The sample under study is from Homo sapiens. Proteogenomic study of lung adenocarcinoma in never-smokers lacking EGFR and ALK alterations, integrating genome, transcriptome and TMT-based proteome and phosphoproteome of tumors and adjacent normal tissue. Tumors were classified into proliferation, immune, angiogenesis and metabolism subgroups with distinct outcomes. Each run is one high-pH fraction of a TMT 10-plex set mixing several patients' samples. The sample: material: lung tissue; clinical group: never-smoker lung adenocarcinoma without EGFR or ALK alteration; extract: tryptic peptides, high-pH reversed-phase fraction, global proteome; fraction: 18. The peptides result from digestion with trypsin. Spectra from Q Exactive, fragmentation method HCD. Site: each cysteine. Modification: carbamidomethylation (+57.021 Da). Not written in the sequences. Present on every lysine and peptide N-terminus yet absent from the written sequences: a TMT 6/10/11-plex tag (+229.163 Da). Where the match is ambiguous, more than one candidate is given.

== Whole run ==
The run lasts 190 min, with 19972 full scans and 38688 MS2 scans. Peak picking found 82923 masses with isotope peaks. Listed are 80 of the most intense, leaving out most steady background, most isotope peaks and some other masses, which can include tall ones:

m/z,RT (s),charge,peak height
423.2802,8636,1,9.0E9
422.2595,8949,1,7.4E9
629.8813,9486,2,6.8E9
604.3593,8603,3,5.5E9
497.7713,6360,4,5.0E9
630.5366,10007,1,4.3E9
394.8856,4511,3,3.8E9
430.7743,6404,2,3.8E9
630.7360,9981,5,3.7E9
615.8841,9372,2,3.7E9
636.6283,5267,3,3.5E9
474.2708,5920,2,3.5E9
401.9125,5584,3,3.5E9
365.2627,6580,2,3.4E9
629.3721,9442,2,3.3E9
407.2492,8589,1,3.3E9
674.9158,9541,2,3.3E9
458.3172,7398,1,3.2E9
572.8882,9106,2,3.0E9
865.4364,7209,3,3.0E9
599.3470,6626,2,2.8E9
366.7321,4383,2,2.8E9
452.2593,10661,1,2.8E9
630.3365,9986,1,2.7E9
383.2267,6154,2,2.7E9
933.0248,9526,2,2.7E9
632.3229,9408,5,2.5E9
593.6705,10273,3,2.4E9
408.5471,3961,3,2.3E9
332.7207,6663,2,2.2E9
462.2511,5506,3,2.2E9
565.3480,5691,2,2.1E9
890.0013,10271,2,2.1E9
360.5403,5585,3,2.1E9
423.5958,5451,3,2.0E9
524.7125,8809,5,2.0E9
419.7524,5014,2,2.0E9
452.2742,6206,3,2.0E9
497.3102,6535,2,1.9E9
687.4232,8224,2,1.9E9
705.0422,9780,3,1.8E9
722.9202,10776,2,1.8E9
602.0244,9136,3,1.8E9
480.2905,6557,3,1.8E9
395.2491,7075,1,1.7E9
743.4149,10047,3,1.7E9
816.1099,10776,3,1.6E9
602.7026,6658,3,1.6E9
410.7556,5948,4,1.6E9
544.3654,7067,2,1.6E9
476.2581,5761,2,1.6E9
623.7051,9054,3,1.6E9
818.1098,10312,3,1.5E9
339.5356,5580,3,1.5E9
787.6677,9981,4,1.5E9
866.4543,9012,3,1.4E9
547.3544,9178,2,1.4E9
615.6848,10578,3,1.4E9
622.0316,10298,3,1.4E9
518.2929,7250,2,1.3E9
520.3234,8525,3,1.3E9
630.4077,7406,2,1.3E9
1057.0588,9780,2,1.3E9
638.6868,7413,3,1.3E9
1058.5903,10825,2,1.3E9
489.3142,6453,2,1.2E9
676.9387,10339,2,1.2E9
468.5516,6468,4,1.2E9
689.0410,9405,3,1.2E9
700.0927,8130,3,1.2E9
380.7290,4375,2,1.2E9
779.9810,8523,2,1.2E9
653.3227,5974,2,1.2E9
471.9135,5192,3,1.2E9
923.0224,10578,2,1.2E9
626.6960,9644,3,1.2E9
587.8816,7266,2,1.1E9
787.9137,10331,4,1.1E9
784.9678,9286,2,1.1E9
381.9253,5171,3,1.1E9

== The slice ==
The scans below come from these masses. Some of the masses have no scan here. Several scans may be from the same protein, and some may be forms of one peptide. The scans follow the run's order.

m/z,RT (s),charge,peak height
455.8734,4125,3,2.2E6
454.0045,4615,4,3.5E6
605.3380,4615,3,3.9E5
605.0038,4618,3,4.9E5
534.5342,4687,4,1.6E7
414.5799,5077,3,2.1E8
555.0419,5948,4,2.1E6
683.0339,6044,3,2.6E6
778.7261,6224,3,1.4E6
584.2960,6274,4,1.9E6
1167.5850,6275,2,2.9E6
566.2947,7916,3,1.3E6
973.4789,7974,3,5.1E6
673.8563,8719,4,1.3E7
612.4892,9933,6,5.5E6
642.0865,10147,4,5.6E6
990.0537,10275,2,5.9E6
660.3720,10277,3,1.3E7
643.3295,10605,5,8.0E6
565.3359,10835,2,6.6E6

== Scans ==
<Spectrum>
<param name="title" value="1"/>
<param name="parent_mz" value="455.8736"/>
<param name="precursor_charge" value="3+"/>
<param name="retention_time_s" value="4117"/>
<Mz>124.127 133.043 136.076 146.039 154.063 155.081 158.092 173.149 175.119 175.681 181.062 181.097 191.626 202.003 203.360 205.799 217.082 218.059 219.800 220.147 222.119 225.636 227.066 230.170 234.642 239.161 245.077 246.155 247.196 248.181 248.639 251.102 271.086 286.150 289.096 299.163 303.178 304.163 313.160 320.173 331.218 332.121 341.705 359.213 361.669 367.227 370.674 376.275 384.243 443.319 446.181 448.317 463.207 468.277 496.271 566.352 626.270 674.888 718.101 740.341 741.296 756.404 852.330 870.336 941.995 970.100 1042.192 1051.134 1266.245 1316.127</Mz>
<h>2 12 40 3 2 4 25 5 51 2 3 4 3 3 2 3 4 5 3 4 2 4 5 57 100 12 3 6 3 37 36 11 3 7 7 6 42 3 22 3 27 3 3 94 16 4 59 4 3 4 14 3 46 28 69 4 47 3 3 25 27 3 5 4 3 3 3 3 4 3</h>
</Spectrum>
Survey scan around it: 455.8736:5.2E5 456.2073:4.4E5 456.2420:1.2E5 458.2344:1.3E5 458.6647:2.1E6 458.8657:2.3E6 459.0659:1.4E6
Match: EHEDYCGAR
Conf.: confident
From: TRAF-type zinc finger domain-containing protein 1 (TRAFD1, O14545)
Fragment matches:
  133.043 Imm-C(cam)
  136.076 Imm-Y
  158.092 y1-NH3
  175.119 y1
  217.082 internal ED-CO
  218.059 internal CG
  227.066 internal ED-H2O
  230.170 whole tag
  245.077 internal ED
  246.155 y2
  248.639 b2++
  286.150 y3-NH3
  289.096 internal CGA
  303.178 y3
  313.160 b3++
  331.218 a1
  359.213 b1
  361.669 b4-H2O++
  370.674 b4++
  446.181 y4-NH3
  463.207 y4
  468.277 a2
  496.271 b2
  626.270 y5
  740.341 b4
  741.296 y6
  852.330 y7-H2O
  870.336 y7

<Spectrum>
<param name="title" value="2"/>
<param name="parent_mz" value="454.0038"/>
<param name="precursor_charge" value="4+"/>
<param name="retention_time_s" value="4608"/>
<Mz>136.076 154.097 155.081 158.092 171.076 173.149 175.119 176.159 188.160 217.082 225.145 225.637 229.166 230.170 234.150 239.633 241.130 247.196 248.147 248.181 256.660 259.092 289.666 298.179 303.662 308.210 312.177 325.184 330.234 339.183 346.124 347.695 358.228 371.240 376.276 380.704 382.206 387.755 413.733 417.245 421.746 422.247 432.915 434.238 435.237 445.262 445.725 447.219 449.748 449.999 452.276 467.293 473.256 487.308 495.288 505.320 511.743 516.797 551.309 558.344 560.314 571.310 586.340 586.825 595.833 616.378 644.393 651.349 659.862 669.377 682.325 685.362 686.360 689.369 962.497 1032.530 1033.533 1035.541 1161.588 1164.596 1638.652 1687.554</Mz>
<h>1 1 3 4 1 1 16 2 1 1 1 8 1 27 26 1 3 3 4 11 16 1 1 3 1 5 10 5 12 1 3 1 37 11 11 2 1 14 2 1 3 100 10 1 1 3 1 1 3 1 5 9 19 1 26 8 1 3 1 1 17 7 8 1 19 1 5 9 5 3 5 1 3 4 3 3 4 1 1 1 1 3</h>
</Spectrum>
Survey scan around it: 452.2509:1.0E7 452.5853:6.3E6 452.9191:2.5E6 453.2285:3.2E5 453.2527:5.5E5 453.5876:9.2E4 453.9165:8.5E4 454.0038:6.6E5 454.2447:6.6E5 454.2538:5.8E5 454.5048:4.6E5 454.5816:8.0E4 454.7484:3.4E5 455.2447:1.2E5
Match: QHQASEEIREK
Conf.: confident
From: Spectrin beta chain, erythrocytic (SPTB, P11277)
Fragment matches:
  230.170 whole tag
  239.633 b2-NH3++
  248.147 b2++
  303.662 b3-NH3++
  312.177 b3++
  330.234 a1
  339.183 b4-NH3++
  346.124 internal SEE
  347.695 b4++
  358.228 b1
  376.276 y1
  382.206 b5-H2O++
  387.755 y4++
  447.219 b6-NH3++
  449.748 parent-NH3++++
  449.999 parent-NH3++++ iso1
  452.276 y5++
  467.293 a2
  487.308 y2-H2O
  495.288 b2
  505.320 y2
  511.743 b7-NH3++
  516.797 y6++
  551.309 y7-H2O++
  560.314 y7++
  586.825 y8-H2O++
  595.833 y8++
  644.393 y3-NH3
  651.349 y9-NH3++
  659.862 y9++

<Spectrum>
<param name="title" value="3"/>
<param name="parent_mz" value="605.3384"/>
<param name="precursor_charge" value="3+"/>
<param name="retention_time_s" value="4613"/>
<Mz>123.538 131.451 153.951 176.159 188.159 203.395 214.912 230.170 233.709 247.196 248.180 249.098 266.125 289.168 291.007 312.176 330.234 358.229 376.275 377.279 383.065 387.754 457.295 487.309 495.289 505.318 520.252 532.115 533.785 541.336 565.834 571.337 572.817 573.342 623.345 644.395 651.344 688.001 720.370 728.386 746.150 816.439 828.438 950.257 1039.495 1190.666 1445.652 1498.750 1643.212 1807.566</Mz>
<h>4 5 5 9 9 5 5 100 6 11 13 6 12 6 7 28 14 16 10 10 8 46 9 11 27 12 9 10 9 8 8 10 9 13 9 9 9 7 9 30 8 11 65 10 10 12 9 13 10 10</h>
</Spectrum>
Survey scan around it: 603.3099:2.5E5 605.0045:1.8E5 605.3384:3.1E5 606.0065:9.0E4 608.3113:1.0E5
Match: QHQASEEIREK isolated at M+1
Conf.: confident
From: Spectrin beta chain, erythrocytic (SPTB, P11277)
Fragment matches:
  230.170 whole tag
  312.176 b3++
  330.234 a1
  358.229 b1
  376.275 y1
  387.754 y4++
  487.309 y2-H2O
  495.289 b2
  505.318 y2
  520.252 b7++
  623.345 b3
  644.395 y3-NH3
  651.344 y9-NH3++
  728.386 y10++
  1039.495 b7
  1190.666 y8

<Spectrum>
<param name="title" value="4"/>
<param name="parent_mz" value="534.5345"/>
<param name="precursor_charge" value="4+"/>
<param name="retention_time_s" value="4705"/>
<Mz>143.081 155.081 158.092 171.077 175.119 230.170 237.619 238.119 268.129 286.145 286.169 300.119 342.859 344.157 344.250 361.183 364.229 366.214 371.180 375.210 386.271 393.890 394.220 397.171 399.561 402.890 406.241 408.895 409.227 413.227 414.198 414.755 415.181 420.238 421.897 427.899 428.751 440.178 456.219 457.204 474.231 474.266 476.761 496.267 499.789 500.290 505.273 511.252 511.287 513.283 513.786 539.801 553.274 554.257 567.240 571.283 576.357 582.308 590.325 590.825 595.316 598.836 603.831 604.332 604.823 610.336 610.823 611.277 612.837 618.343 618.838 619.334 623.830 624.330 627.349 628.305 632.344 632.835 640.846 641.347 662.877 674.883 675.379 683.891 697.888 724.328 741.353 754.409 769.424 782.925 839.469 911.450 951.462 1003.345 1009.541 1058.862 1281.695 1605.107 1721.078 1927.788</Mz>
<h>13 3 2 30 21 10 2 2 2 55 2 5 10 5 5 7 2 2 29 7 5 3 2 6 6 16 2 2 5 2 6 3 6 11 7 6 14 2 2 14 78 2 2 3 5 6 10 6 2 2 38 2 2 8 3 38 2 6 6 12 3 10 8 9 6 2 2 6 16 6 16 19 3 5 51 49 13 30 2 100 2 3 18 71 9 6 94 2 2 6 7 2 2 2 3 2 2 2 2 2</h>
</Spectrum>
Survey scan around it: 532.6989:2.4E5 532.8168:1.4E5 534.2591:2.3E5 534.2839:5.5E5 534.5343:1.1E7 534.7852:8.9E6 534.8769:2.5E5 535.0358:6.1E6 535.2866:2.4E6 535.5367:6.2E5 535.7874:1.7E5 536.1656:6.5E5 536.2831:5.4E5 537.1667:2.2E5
Match: RGARGEP(ox)GPTGLP(ox)GPP(ox)GER
Conf.: leaning
From: Collagen alpha-1(I) chain (COL1A1, P02452), if the peptide is right
Fragment matches:
  143.081 internal P(ox)G-CO
  155.081 internal GP
  158.092 y1-NH3
  171.077 internal P(ox)G
  175.119 y1
  230.170 whole tag
  237.619 y4++
  268.129 internal P(ox)GP
  286.145 y5++
  286.169 b6+++
  300.119 internal GEP(ox)
  342.859 b8+++
  344.157 y3-NH3
  361.183 y3
  364.229 b5++
  371.180 y7++
  375.210 b9+++
  386.271 b1
  397.171 internal EP(ox)GP
  408.895 b10+++
  420.238 b6-NH3++
  427.899 b11+++
  428.751 b6++
  456.219 y4-H2O
  457.204 y4-NH3
  474.231 y4
  476.761 b7-NH3++
  505.273 b8-NH3++
  513.786 b8++
  553.274 y5-H2O
  554.257 y5-NH3
  567.240 internal P(ox)GPP(ox)GE
  571.283 y5
  603.831 b10-H2O++
  604.332 b10-H2O++ iso1
  611.277 y6-NH3
  612.837 b10++
  628.305 y6
  632.344 b11-H2O++
  632.835 b11-NH3++
  641.347 b11++
  697.888 b12++
  724.328 y7-NH3
  741.353 y7
  754.409 b13++
  782.925 b14++
  839.469 b6-NH3
  911.450 y9
  1009.541 b8-NH3
  1281.695 b11

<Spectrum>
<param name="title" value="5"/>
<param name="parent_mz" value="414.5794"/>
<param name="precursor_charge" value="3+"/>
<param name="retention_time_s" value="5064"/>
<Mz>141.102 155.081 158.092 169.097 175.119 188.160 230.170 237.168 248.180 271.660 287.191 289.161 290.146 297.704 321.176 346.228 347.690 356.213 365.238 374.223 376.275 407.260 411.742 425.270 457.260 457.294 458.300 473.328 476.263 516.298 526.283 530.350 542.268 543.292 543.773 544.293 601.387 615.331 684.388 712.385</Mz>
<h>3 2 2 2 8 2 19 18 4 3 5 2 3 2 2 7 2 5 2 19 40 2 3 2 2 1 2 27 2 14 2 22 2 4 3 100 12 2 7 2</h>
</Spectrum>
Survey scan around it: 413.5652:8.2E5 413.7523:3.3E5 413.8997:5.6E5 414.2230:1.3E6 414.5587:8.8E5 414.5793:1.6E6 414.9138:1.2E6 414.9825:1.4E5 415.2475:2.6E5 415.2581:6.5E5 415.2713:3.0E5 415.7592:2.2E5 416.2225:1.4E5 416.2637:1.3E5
Match: GSP(ox)GPAGPK
Conf.: leaning
From: Collagen alpha-1(I) chain (COL1A1, P02452), if the peptide is right
Fragment matches:
  141.102 internal PA-CO
  155.081 internal GP
  169.097 internal PA
  230.170 whole tag
  237.168 y2++
  287.191 b1
  346.228 a2
  356.213 b2-H2O
  374.223 b2
  376.275 y1
  473.328 y2
  516.298 a4
  526.283 b4-H2O
  530.350 y3
  544.293 b4
  601.387 y4
  684.388 a6
  712.385 b6

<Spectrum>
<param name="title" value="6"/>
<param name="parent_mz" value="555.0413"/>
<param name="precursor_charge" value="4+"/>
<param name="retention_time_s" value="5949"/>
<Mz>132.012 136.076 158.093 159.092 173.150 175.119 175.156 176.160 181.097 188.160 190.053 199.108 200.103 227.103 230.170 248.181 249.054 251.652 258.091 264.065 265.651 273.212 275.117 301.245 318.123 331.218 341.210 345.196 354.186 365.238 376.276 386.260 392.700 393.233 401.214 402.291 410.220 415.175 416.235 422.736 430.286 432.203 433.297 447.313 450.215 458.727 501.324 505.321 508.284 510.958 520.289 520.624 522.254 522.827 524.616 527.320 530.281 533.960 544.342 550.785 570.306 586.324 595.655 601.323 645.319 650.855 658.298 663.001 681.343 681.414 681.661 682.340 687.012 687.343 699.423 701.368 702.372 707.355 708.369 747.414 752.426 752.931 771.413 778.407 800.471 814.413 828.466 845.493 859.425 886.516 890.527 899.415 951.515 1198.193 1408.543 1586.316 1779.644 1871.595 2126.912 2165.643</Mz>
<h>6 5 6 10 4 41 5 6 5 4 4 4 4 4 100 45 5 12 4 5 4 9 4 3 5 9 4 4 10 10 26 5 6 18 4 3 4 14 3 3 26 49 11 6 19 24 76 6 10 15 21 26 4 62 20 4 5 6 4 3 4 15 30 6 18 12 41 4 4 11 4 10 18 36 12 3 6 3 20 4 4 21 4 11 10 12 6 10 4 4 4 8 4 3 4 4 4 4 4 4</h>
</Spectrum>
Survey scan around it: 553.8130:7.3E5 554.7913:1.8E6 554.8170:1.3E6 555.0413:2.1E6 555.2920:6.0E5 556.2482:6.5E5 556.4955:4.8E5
Match: YHDRDVWKPEPCR isolated at M+1
Conf.: confident
From: Collagen alpha-1(I) chain (COL1A1, P02452)
Fragment matches:
  136.076 Imm-Y
  158.093 y1-NH3
  159.092 Imm-W
  175.119 y1
  230.170 whole tag
  265.651 b2++
  318.123 y2-NH3
  365.238 a1
  392.700 b4-NH3++
  393.233 b1
  401.214 b4++
  415.175 y3-NH3
  432.203 y3
  450.215 b5-NH3++
  458.727 b5++
  508.284 y6++
  520.289 b8+++
  520.624 b8+++ iso1
  524.616 y10+++
  595.655 b10+++
  601.323 y7++
  645.319 b3
  650.855 y8++
  658.298 y5
  681.343 b12+++
  681.414 internal KPEP
  708.369 y9++
  771.413 b8-NH3++
  899.415 b5-NH3

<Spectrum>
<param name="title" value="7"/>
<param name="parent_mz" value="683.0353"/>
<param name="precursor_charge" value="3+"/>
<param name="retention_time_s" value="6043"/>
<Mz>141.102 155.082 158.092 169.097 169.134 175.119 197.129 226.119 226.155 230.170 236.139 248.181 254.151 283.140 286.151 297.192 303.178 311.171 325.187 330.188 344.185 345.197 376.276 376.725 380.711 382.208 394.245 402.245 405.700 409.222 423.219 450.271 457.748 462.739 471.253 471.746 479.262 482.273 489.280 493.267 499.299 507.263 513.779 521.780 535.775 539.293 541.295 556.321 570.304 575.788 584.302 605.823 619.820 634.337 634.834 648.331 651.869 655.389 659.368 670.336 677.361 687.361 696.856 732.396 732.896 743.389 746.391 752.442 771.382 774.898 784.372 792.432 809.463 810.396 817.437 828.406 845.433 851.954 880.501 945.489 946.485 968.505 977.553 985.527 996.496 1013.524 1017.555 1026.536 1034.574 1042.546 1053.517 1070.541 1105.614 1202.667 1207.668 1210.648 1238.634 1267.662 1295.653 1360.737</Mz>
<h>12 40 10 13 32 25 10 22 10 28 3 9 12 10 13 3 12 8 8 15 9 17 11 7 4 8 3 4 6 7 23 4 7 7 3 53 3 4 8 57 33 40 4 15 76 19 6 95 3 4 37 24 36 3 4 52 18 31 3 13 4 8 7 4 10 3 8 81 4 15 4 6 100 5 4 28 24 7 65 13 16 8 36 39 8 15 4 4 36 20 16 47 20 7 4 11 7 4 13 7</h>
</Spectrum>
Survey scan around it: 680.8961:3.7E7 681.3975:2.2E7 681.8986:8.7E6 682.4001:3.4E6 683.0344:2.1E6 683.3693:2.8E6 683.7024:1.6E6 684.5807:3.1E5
Match: DRGETGPAGPAGPVGPVGAR
Conf.: confident
From: Collagen alpha-1(I) chain (COL1A1, P02452)
Fragment matches:
  141.102 internal PA-CO
  155.082 internal GP
  158.092 y1-NH3
  169.097 internal PA
  169.134 internal PV-CO
  175.119 y1
  197.129 internal PV
  226.119 internal GPA
  230.170 whole tag
  254.151 internal GPV
  283.140 internal GPAG
  286.151 y3-NH3
  303.178 y3
  311.171 internal GPVG
  325.187 internal AGPV
  344.185 b4++
  345.197 b1
  376.725 y8++
  402.245 y4
  423.219 b6++
  450.271 internal PVGPV
  462.739 b7-H2O++
  471.746 b7++
  479.262 internal PAGPVG
  482.273 y5-NH3
  489.280 y11++
  499.299 y5
  507.263 b8++
  535.775 b9++
  539.293 y6-NH3
  541.295 b3-NH3
  556.321 y6
  575.788 b10-NH3++
  584.302 b10++
  619.820 b11++
  648.331 b12++
  655.389 y7
  659.368 a4
  670.336 b4-NH3
  677.361 parent-NH3+++
  687.361 b4
  696.856 b13++
  746.391 b14++
  752.442 y8
  771.382 b5-NH3
  774.898 b15++
  792.432 y9-NH3
  809.463 y9
  817.437 a6
  828.406 b6-NH3
  845.433 b6
  851.954 y19++
  880.501 y10
  977.553 y11
  985.527 a8
  996.496 b8-NH3
  1013.524 b8
  1017.555 y12-NH3
  1034.574 y12
  1042.546 a9
  1053.517 b9-NH3
  1070.541 b9
  1105.614 y13
  1202.667 y14
  1238.634 b11
  1267.662 a12
  1295.653 b12
  1360.737 y16

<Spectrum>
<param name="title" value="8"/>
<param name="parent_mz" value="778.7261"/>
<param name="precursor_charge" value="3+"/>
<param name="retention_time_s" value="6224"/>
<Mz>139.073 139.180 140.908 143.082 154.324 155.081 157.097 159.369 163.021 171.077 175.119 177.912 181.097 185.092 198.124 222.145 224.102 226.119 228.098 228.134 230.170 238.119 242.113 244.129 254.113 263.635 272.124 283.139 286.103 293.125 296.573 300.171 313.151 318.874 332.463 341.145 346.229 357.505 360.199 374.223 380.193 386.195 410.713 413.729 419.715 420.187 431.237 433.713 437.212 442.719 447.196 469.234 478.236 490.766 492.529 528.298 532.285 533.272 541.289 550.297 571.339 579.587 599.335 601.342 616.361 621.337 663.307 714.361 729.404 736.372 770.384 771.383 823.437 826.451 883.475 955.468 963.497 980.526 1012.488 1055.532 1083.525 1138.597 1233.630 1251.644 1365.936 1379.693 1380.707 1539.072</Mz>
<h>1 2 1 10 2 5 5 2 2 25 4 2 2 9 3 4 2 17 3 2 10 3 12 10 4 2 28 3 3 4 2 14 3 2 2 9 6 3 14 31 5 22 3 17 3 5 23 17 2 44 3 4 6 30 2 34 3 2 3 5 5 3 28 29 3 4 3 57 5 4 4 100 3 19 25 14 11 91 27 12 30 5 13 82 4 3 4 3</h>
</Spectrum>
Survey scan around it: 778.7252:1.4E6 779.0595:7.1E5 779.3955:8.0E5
Match: GSPGADGP(ox)AGAP(ox)GTPGPQGIAGQR
Conf.: leaning
From: Collagen alpha-1(I) chain (COL1A1, P02452), if the peptide is right
Fragment matches:
  143.082 internal GP(ox)-CO
  155.081 internal PG
  157.097 internal SP-CO
  171.077 internal GP(ox)
  175.119 y1
  185.092 internal SP
  198.124 internal PQ-CO
  224.102 internal SPG-H2O
  226.119 internal PQ
  230.170 whole tag
  242.113 internal SPG
  254.113 internal P(ox)GT-H2O
  272.124 internal P(ox)GT
  283.139 internal GPQ
  286.103 internal DGP(ox)
  313.151 internal SPGA
  341.145 internal PGAD
  346.229 a2
  360.199 y3
  374.223 b2
  380.193 internal PGPQ
  413.729 y8++
  431.237 y4
  437.212 internal PGPQG
  490.766 y10++
  528.298 b4
  532.285 y11-H2O++
  541.289 y11++
  550.297 internal PGPQGI
  571.339 a5
  599.335 b5
  601.342 y6
  714.361 b6
  729.404 y7
  771.383 b7
  826.451 y8
  883.475 y9
  955.468 b9
  963.497 y10-NH3
  980.526 y10
  1012.488 b10
  1055.532 a11
  1083.525 b11
  1138.597 y12
  1233.630 y13-H2O
  1251.644 y13
  1379.693 y15
  1380.707 y15 iso1

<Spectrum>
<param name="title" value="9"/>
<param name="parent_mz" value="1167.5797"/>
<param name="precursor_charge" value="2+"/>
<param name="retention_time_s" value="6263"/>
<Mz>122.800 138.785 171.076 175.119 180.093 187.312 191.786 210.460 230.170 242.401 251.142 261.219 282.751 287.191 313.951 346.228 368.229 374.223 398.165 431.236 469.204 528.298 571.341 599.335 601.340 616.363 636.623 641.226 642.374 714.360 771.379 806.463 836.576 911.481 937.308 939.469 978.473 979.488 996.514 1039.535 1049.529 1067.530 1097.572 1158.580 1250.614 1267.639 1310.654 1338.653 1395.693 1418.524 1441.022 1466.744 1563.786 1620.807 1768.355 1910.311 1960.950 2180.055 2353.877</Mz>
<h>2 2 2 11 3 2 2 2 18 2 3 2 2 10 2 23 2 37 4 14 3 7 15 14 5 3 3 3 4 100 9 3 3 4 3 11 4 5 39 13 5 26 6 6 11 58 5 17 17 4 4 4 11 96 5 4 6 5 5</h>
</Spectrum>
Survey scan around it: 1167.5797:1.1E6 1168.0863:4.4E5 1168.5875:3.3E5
Match: GSPGADGPAGAP(ox)GTP(ox)GPQGIAGQR
Conf.: leaning
From: Collagen alpha-1(I) chain (COL1A1, P02452), if the peptide is right
Fragment matches:
  171.076 internal P(ox)G
  175.119 y1
  230.170 whole tag
  287.191 b1
  346.228 a2
  374.223 b2
  398.165 internal PGADG
  431.236 y4
  528.298 b4
  571.341 a5
  599.335 b5
  601.340 y6
  714.360 b6
  771.379 b7
  911.481 a9
  939.469 b9
  979.488 y10-NH3
  1039.535 a11
  1049.529 b11-H2O
  1067.530 b11
  1097.572 y11
  1158.580 parent-H2O++
  1250.614 y13-NH3
  1267.639 y13
  1310.654 a14
  1338.653 b14
  1395.693 y15
  1466.744 y16
  1563.786 y17
  1620.807 y18
  1960.950 y22

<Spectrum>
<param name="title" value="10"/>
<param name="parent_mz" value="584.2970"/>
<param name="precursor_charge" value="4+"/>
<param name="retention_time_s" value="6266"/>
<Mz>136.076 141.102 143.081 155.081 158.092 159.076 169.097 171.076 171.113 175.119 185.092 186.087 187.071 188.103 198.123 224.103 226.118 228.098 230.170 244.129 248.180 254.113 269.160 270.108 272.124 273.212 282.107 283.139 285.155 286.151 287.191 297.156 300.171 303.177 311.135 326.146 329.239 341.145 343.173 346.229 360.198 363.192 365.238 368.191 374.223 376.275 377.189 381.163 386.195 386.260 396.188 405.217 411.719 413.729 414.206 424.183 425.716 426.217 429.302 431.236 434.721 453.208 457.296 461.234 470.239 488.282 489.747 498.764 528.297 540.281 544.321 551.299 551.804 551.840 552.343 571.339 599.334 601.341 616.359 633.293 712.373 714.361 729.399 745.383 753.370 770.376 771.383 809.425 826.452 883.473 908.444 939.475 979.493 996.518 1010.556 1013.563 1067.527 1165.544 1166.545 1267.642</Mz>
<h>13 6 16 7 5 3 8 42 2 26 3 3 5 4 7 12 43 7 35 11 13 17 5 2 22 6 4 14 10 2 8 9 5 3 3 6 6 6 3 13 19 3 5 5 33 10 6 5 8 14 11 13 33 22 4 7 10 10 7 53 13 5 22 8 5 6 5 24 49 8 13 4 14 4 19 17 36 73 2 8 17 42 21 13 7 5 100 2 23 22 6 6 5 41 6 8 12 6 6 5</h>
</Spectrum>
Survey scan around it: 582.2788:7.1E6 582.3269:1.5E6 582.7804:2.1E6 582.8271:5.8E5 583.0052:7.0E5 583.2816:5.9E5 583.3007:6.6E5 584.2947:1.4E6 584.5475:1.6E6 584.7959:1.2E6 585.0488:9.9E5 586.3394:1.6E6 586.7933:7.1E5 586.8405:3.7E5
Match: GSPGADGPAGAP(ox)GTP(ox)GPQGIAGQR
Conf.: leaning
From: Collagen alpha-1(I) chain (COL1A1, P02452), if the peptide is right
Fragment matches:
  141.102 internal PA-CO
  143.081 internal P(ox)G-CO
  155.081 internal PG
  158.092 y1-NH3
  159.076 internal GT
  169.097 internal PA
  171.076 internal P(ox)G
  171.113 internal GI
  175.119 y1
  185.092 internal SP
  186.087 internal QG
  187.071 internal AD
  198.123 internal PQ-CO
  226.118 internal PQ
  230.170 whole tag
  254.113 internal P(ox)GT-H2O
  270.108 internal DGP
  272.124 internal P(ox)GT
  283.139 internal GPQ
  286.151 y2-NH3
  287.191 b1
  297.156 internal PAGA
  303.177 y2
  341.145 internal PGAD
  343.173 y3-NH3
  346.229 a2
  360.198 y3
  374.223 b2
  396.188 internal P(ox)GPQ
  405.217 y8-NH3++
  413.729 y8++
  414.206 y4-NH3
  431.236 y4
  453.208 internal P(ox)GPQG
  498.764 y10++
  528.297 b4
  540.281 y11-H2O++
  544.321 y5
  571.339 a5
  599.334 b5
  601.341 y6
  712.373 y7-NH3
  714.361 b6
  729.399 y7
  753.370 b7-H2O
  771.383 b7
  809.425 y8-NH3
  826.452 y8
  883.473 y9
  939.475 b9
  979.493 y10-NH3
  996.518 y10
  1067.527 b11
  1267.642 y13

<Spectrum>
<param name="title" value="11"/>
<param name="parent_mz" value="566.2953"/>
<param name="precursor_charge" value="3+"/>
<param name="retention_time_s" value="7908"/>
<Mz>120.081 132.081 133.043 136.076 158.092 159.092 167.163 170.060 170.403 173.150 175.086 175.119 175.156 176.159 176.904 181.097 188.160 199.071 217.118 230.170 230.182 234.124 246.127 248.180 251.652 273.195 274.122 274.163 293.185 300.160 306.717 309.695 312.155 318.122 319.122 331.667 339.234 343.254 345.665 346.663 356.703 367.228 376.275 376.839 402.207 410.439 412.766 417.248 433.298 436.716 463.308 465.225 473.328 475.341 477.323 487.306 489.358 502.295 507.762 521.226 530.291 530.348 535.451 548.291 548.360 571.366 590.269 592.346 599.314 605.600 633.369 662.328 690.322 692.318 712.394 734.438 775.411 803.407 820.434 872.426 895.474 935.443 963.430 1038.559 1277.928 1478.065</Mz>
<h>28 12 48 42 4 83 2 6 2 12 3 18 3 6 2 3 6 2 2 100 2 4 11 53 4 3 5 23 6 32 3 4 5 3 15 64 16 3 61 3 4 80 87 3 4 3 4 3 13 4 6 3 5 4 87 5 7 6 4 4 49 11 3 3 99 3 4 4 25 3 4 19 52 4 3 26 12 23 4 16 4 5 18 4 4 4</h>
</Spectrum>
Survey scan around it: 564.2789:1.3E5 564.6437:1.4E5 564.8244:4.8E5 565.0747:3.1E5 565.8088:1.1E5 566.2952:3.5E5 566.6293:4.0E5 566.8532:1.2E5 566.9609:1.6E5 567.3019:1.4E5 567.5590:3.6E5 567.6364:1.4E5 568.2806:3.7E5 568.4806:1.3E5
Match: HYCLCWATK
Conf.: confident
From: Leucine carboxyl methyltransferase 1 (LCMT1, Q9UIC8)
Fragment matches:
  133.043 Imm-C(cam)
  136.076 Imm-Y
  159.092 Imm-W
  230.170 whole tag
  246.127 internal CL-CO
  274.122 internal CL
  339.234 a1
  345.665 b3++
  367.228 b1
  376.275 y1
  402.207 b4++
  477.323 y2
  502.295 a2
  530.291 b2
  530.348 y3-H2O
  548.360 y3
  662.328 a3
  690.322 b3
  734.438 y4
  775.411 a4
  803.407 b4
  935.443 a5
  963.430 b5

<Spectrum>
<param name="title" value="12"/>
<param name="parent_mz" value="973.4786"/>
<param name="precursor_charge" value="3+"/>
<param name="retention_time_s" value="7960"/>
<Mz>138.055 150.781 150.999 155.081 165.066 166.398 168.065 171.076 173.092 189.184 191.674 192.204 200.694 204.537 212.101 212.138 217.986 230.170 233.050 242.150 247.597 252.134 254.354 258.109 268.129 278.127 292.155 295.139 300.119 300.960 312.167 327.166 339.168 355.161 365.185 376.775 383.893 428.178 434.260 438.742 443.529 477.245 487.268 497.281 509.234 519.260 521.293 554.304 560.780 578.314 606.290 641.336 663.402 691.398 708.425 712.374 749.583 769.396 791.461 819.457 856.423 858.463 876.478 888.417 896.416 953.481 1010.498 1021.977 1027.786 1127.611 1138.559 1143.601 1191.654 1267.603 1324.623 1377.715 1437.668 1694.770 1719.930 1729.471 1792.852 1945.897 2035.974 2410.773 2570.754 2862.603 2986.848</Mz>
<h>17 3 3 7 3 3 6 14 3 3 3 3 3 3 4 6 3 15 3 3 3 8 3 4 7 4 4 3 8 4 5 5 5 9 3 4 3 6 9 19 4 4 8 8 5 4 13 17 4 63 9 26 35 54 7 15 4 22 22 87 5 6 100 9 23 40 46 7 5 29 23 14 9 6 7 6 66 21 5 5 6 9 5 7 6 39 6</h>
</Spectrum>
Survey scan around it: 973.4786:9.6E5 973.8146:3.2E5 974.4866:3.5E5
Match: GFSGLQGPPGPP(ox)GSP(ox)GEQGPSGASGPAGPR
Conf.: leaning
Other contenders: GFSGLQGPP(ox)GPPGSP(ox)GEQGPSGASGPAGPR (doubtful)
Localization is not certain.
From: Collagen alpha-1(I) chain (COL1A1, P02452), if the peptide is right
Fragment matches, taking the likeliest candidate:
  155.081 internal GP
  171.076 internal P(ox)G
  230.170 whole tag
  242.150 internal LQ
  252.134 internal GPP
  258.109 internal EQ
  268.129 internal GPP(ox)
  300.119 internal P(ox)GE
  312.167 y3-NH3
  355.161 internal PP(ox)GS
  365.185 internal PGPP(ox)
  428.178 internal P(ox)GEQ
  434.260 b2
  477.245 y11++
  497.281 y5
  509.234 internal PGPP(ox)GS
  519.260 internal PPGPP(ox)G
  521.293 b3
  554.304 y6
  560.780 y13-H2O++
  578.314 b4
  641.336 y7
  663.402 a5
  691.398 b5
  712.374 y8
  769.396 y9
  791.461 a6
  819.457 b6
  856.423 y10
  858.463 b7-H2O
  876.478 b7
  896.416 y20++
  953.481 y11
  1010.498 y12
  1021.977 y23++
  1127.611 b10
  1138.559 y13
  1267.603 y14
  1324.623 y15
  1437.668 y16
  1694.770 y19
  1945.897 y22

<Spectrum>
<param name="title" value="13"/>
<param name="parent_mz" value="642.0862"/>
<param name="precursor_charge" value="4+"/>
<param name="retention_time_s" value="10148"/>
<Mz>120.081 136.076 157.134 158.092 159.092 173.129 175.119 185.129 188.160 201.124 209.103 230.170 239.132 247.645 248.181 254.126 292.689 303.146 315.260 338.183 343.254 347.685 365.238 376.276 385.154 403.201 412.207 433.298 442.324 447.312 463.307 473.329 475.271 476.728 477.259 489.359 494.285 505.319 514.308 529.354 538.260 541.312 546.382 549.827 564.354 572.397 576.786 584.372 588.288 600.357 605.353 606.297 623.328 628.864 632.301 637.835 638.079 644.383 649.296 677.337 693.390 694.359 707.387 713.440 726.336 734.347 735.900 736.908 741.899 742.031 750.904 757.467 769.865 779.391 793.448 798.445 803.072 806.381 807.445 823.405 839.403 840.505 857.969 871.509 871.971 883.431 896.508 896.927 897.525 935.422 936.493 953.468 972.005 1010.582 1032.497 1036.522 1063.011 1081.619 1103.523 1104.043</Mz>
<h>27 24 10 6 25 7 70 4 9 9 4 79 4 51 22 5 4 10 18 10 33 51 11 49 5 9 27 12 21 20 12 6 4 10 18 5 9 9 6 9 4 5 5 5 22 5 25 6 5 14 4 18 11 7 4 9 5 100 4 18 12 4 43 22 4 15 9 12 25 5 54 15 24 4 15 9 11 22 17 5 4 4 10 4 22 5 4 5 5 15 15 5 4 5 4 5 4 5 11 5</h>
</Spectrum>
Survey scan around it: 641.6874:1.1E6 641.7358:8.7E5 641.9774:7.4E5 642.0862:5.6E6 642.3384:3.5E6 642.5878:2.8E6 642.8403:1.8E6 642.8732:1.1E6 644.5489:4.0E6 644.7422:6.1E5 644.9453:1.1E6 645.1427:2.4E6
Match: LVSDINRAWESLEEAEYRR
Conf.: confident
From: Spectrin beta chain, erythrocytic (SPTB, P11277)
Fragment matches:
  136.076 Imm-Y
  158.092 y1-NH3
  159.092 Imm-W
  173.129 internal SL-CO
  175.119 y1
  201.124 internal SL
  230.170 whole tag
  239.132 y3-NH3++
  247.645 y3++
  315.260 a1
  343.254 b1
  347.685 y5++
  403.201 y6-H2O++
  412.207 y6++
  442.324 b2
  476.728 y7++
  477.259 y3-NH3
  494.285 y3
  514.308 b7++
  529.354 b3
  541.312 b8-NH3++
  549.827 b8++
  576.786 y9++
  606.297 y4-NH3
  623.328 y4
  632.301 y10-H2O++
  637.835 parent-NH3++++
  644.383 b4
  677.337 y5-NH3
  694.359 y5
  707.387 b10++
  734.347 y11++
  741.899 b11-H2O++
  750.904 b11++
  757.467 b5
  769.865 y12++
  798.445 b12-H2O++
  806.381 y6-NH3
  807.445 b12++
  823.405 y6
  839.403 y13-NH3++
  871.509 b6
  871.971 b13++
  935.422 y7-NH3
  936.493 b14++
  972.005 b15++
  1010.582 b7-NH3
  1036.522 b16++
  1081.619 b8-NH3
  1103.523 y18-NH3++
Likely co-fragmented peptide: ELQLPSMSMLTSK, 3+, precursor 641.70. Ions: y1 376.276, y2 463.307, y3 564.354, b3 600.357, b4 713.440, b6 897.525

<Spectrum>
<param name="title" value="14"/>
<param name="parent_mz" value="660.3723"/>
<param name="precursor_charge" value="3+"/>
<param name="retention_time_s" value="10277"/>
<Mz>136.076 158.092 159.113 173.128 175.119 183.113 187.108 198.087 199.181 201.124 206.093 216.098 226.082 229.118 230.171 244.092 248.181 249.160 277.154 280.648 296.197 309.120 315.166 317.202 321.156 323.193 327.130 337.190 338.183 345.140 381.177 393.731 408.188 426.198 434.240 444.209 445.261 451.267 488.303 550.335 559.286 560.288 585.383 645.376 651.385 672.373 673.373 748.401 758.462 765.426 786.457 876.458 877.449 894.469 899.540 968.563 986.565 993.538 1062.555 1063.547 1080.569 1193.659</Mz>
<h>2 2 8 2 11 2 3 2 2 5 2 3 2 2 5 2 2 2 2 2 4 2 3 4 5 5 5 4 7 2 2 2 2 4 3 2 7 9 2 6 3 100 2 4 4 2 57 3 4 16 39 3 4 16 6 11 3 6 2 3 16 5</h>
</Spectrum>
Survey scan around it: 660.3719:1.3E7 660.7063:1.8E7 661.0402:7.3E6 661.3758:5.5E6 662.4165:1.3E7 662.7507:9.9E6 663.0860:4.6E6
Match: SQDILLSVENTVIYR
Conf.: confident
From: Vitamin K-dependent protein S (PROS1, P07225)
Fragment matches:
  136.076 Imm-Y
  158.092 y1-NH3
  159.113 internal SV-CO
  173.128 internal LS-CO
  175.119 y1
  183.113 internal LS-H2O
  187.108 internal SV
  198.087 internal NT-H2O
  201.124 internal LS
  216.098 internal NT
  229.118 internal DI
  230.171 whole tag
  244.092 internal QD
  249.160 internal IY-CO
  277.154 internal IY
  315.166 internal NTV
  317.202 b1
  321.156 y2-NH3
  327.130 internal ENT-H2O
  338.183 y2
  345.140 internal ENT
  434.240 y3-NH3
  444.209 internal VENT
  445.261 b2
  451.267 y3
  550.335 y4
  560.288 b3
  645.376 a4
  651.385 y5
  673.373 b4
  748.401 y6-NH3
  758.462 a5
  765.426 y6
  786.457 b5
  876.458 y7-H2O
  877.449 y7-NH3
  894.469 y7
  899.540 b6
  968.563 b7-H2O
  986.565 b7
  993.538 y8
  1062.555 y9-H2O
  1063.547 y9-NH3
  1080.569 y9
  1193.659 y10

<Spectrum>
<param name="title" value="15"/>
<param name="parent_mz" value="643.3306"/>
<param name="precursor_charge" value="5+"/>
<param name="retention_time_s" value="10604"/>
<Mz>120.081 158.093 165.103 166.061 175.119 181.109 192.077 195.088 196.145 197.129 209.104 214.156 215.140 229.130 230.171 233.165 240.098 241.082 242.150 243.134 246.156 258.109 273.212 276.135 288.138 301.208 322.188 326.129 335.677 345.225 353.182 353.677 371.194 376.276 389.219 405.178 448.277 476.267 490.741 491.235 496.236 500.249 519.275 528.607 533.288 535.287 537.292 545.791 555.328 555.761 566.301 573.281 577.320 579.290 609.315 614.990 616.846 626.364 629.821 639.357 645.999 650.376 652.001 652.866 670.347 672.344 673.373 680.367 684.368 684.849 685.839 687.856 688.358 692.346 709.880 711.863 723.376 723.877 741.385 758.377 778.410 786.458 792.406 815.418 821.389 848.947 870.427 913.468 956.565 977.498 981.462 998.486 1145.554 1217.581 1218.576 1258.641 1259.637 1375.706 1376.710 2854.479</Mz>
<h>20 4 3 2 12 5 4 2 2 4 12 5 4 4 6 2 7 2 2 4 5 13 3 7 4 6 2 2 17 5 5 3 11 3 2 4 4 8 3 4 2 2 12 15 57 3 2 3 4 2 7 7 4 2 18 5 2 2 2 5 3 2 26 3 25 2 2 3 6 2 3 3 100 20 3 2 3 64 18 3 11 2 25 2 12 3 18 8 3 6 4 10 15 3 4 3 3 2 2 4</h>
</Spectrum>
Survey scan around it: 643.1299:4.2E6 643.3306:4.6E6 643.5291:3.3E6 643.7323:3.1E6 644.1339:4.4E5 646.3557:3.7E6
Match: AFEDELRGLDAHLEQIFQEAHGMVAR isolated at M+1
Conf.: confident
From: Spectrin beta chain, erythrocytic (SPTB, P11277)
Fragment matches:
  120.081 Imm-F
  158.093 y1-NH3
  175.119 y1
  181.109 internal AH-CO
  195.088 internal HG
  209.104 internal AH
  214.156 internal QI-CO
  215.140 internal EL-CO
  229.130 y2-NH3
  230.171 whole tag
  240.098 internal EQ-H2O
  242.150 internal QI
  243.134 internal EL
  246.156 y2
  258.109 internal EQ
  273.212 a1
  276.135 internal FQ
  288.138 internal GMV
  301.208 b1
  322.188 internal AHL
  326.129 internal HGM
  335.677 y6++
  345.225 y3
  371.194 y7++
  389.219 internal QIF
  405.178 internal FQE
  448.277 b2
  476.267 y4
  490.741 y9-H2O++
  491.235 y9-NH3++
  528.607 b12+++
  533.288 y5
  545.791 b7++
  566.301 b13+++
  573.281 y10++
  577.320 b3
  609.315 b14+++
  629.821 y11++
  652.001 b15+++
  670.347 y6
  684.849 y12-H2O++
  688.358 b10++
  692.346 b4
  723.877 b11++
  741.385 y7
  758.377 y13++
  792.406 b12++
  821.389 b5
  848.947 b13++
  870.427 y8
  913.468 b14++
  977.498 b15++
  981.462 y9-NH3
  998.486 y9
  1145.554 y10
  1258.641 y11
  1259.637 y11 iso1
  1375.706 b10
  1376.710 b10 iso1

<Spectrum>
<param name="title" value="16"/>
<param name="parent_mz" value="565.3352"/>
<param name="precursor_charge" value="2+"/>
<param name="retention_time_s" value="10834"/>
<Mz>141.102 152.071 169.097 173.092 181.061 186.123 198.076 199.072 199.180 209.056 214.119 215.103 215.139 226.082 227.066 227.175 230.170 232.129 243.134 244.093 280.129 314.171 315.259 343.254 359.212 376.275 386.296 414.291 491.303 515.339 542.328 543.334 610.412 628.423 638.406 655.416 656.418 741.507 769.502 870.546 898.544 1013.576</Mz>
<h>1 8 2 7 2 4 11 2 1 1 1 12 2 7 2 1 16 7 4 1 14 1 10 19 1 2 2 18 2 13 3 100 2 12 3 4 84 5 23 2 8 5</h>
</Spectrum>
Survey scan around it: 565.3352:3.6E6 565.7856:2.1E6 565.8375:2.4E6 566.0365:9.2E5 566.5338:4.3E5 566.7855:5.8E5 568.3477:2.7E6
Match: IAELLENV
Conf.: confident
From: Ubiquitin carboxyl-terminal hydrolase 10 (USP10, Q14694)
Fragment matches:
  199.180 internal LL-CO
  214.119 y2-H2O
  215.103 y2-NH3
  215.139 internal EL-CO
  226.082 internal EN-H2O
  227.175 internal LL
  230.170 whole tag
  232.129 y2
  243.134 internal EL
  244.093 internal EN
  314.171 internal AEL
  315.259 a1
  343.254 b1
  386.296 a2
  414.291 b2
  515.339 a3
  543.334 b3
  628.423 a4
  638.406 b4-H2O
  656.418 b4
  741.507 a5
  769.502 b5
  870.546 a6
  898.544 b6

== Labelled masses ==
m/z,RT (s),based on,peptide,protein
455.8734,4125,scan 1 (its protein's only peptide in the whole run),EHEDYCGAR,TRAFD1 (rests on one peptide)
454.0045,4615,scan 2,QHQASEEIREK,SPTB
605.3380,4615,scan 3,QHQASEEIREK isolated at M+1,SPTB
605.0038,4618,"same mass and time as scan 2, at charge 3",QHQASEEIREK,SPTB
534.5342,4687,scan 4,RGARGEP(ox)GPTGLP(ox)GPP(ox)GER (uncertain),"COL1A1, if the peptide is right"
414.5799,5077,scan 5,GSP(ox)GPAGPK (uncertain),"COL1A1, if the peptide is right"
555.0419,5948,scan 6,YHDRDVWKPEPCR isolated at M+1,COL1A1
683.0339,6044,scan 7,DRGETGPAGPAGPVGPVGAR,COL1A1
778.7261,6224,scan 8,GSPGADGP(ox)AGAP(ox)GTPGPQGIAGQR (uncertain),"COL1A1, if the peptide is right"
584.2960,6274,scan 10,GSPGADGPAGAP(ox)GTP(ox)GPQGIAGQR (uncertain),"COL1A1, if the peptide is right"
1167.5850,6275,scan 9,GSPGADGPAGAP(ox)GTP(ox)GPQGIAGQR (uncertain),"COL1A1, if the peptide is right"
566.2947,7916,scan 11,HYCLCWATK,LCMT1
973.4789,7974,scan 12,GFSGLQGPPGPP(ox)GSP(ox)GEQGPSGASGPAGPR (uncertain),"COL1A1, if the peptide is right"
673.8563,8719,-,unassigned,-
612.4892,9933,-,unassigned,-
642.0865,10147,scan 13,LVSDINRAWESLEEAEYRR,SPTB
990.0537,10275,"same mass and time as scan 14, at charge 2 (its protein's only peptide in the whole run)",SQDILLSVENTVIYR,PROS1 (rests on one peptide)
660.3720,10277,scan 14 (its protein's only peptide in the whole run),SQDILLSVENTVIYR,PROS1 (rests on one peptide)
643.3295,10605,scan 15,AFEDELRGLDAHLEQIFQEAHGMVAR isolated at M+1,SPTB
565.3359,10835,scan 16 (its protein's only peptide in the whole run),IAELLENV,USP10 (rests on one peptide)

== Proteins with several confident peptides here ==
- Scans 2, 3, 13 and 15: 3 peptides of Spectrin beta chain, erythrocytic (SPTB, P11277). These scans cover residues 388-406, 681-706 and 1973-1983 of its 2137 residues.
- Scans 6 and 7: 2 peptides of Collagen alpha-1(I) chain (COL1A1, P02452). These scans cover residues 47-59 and 1065-1084 of its 1464 residues. Scans 4, 5, 8, 9, 10 and 12 may belong here too.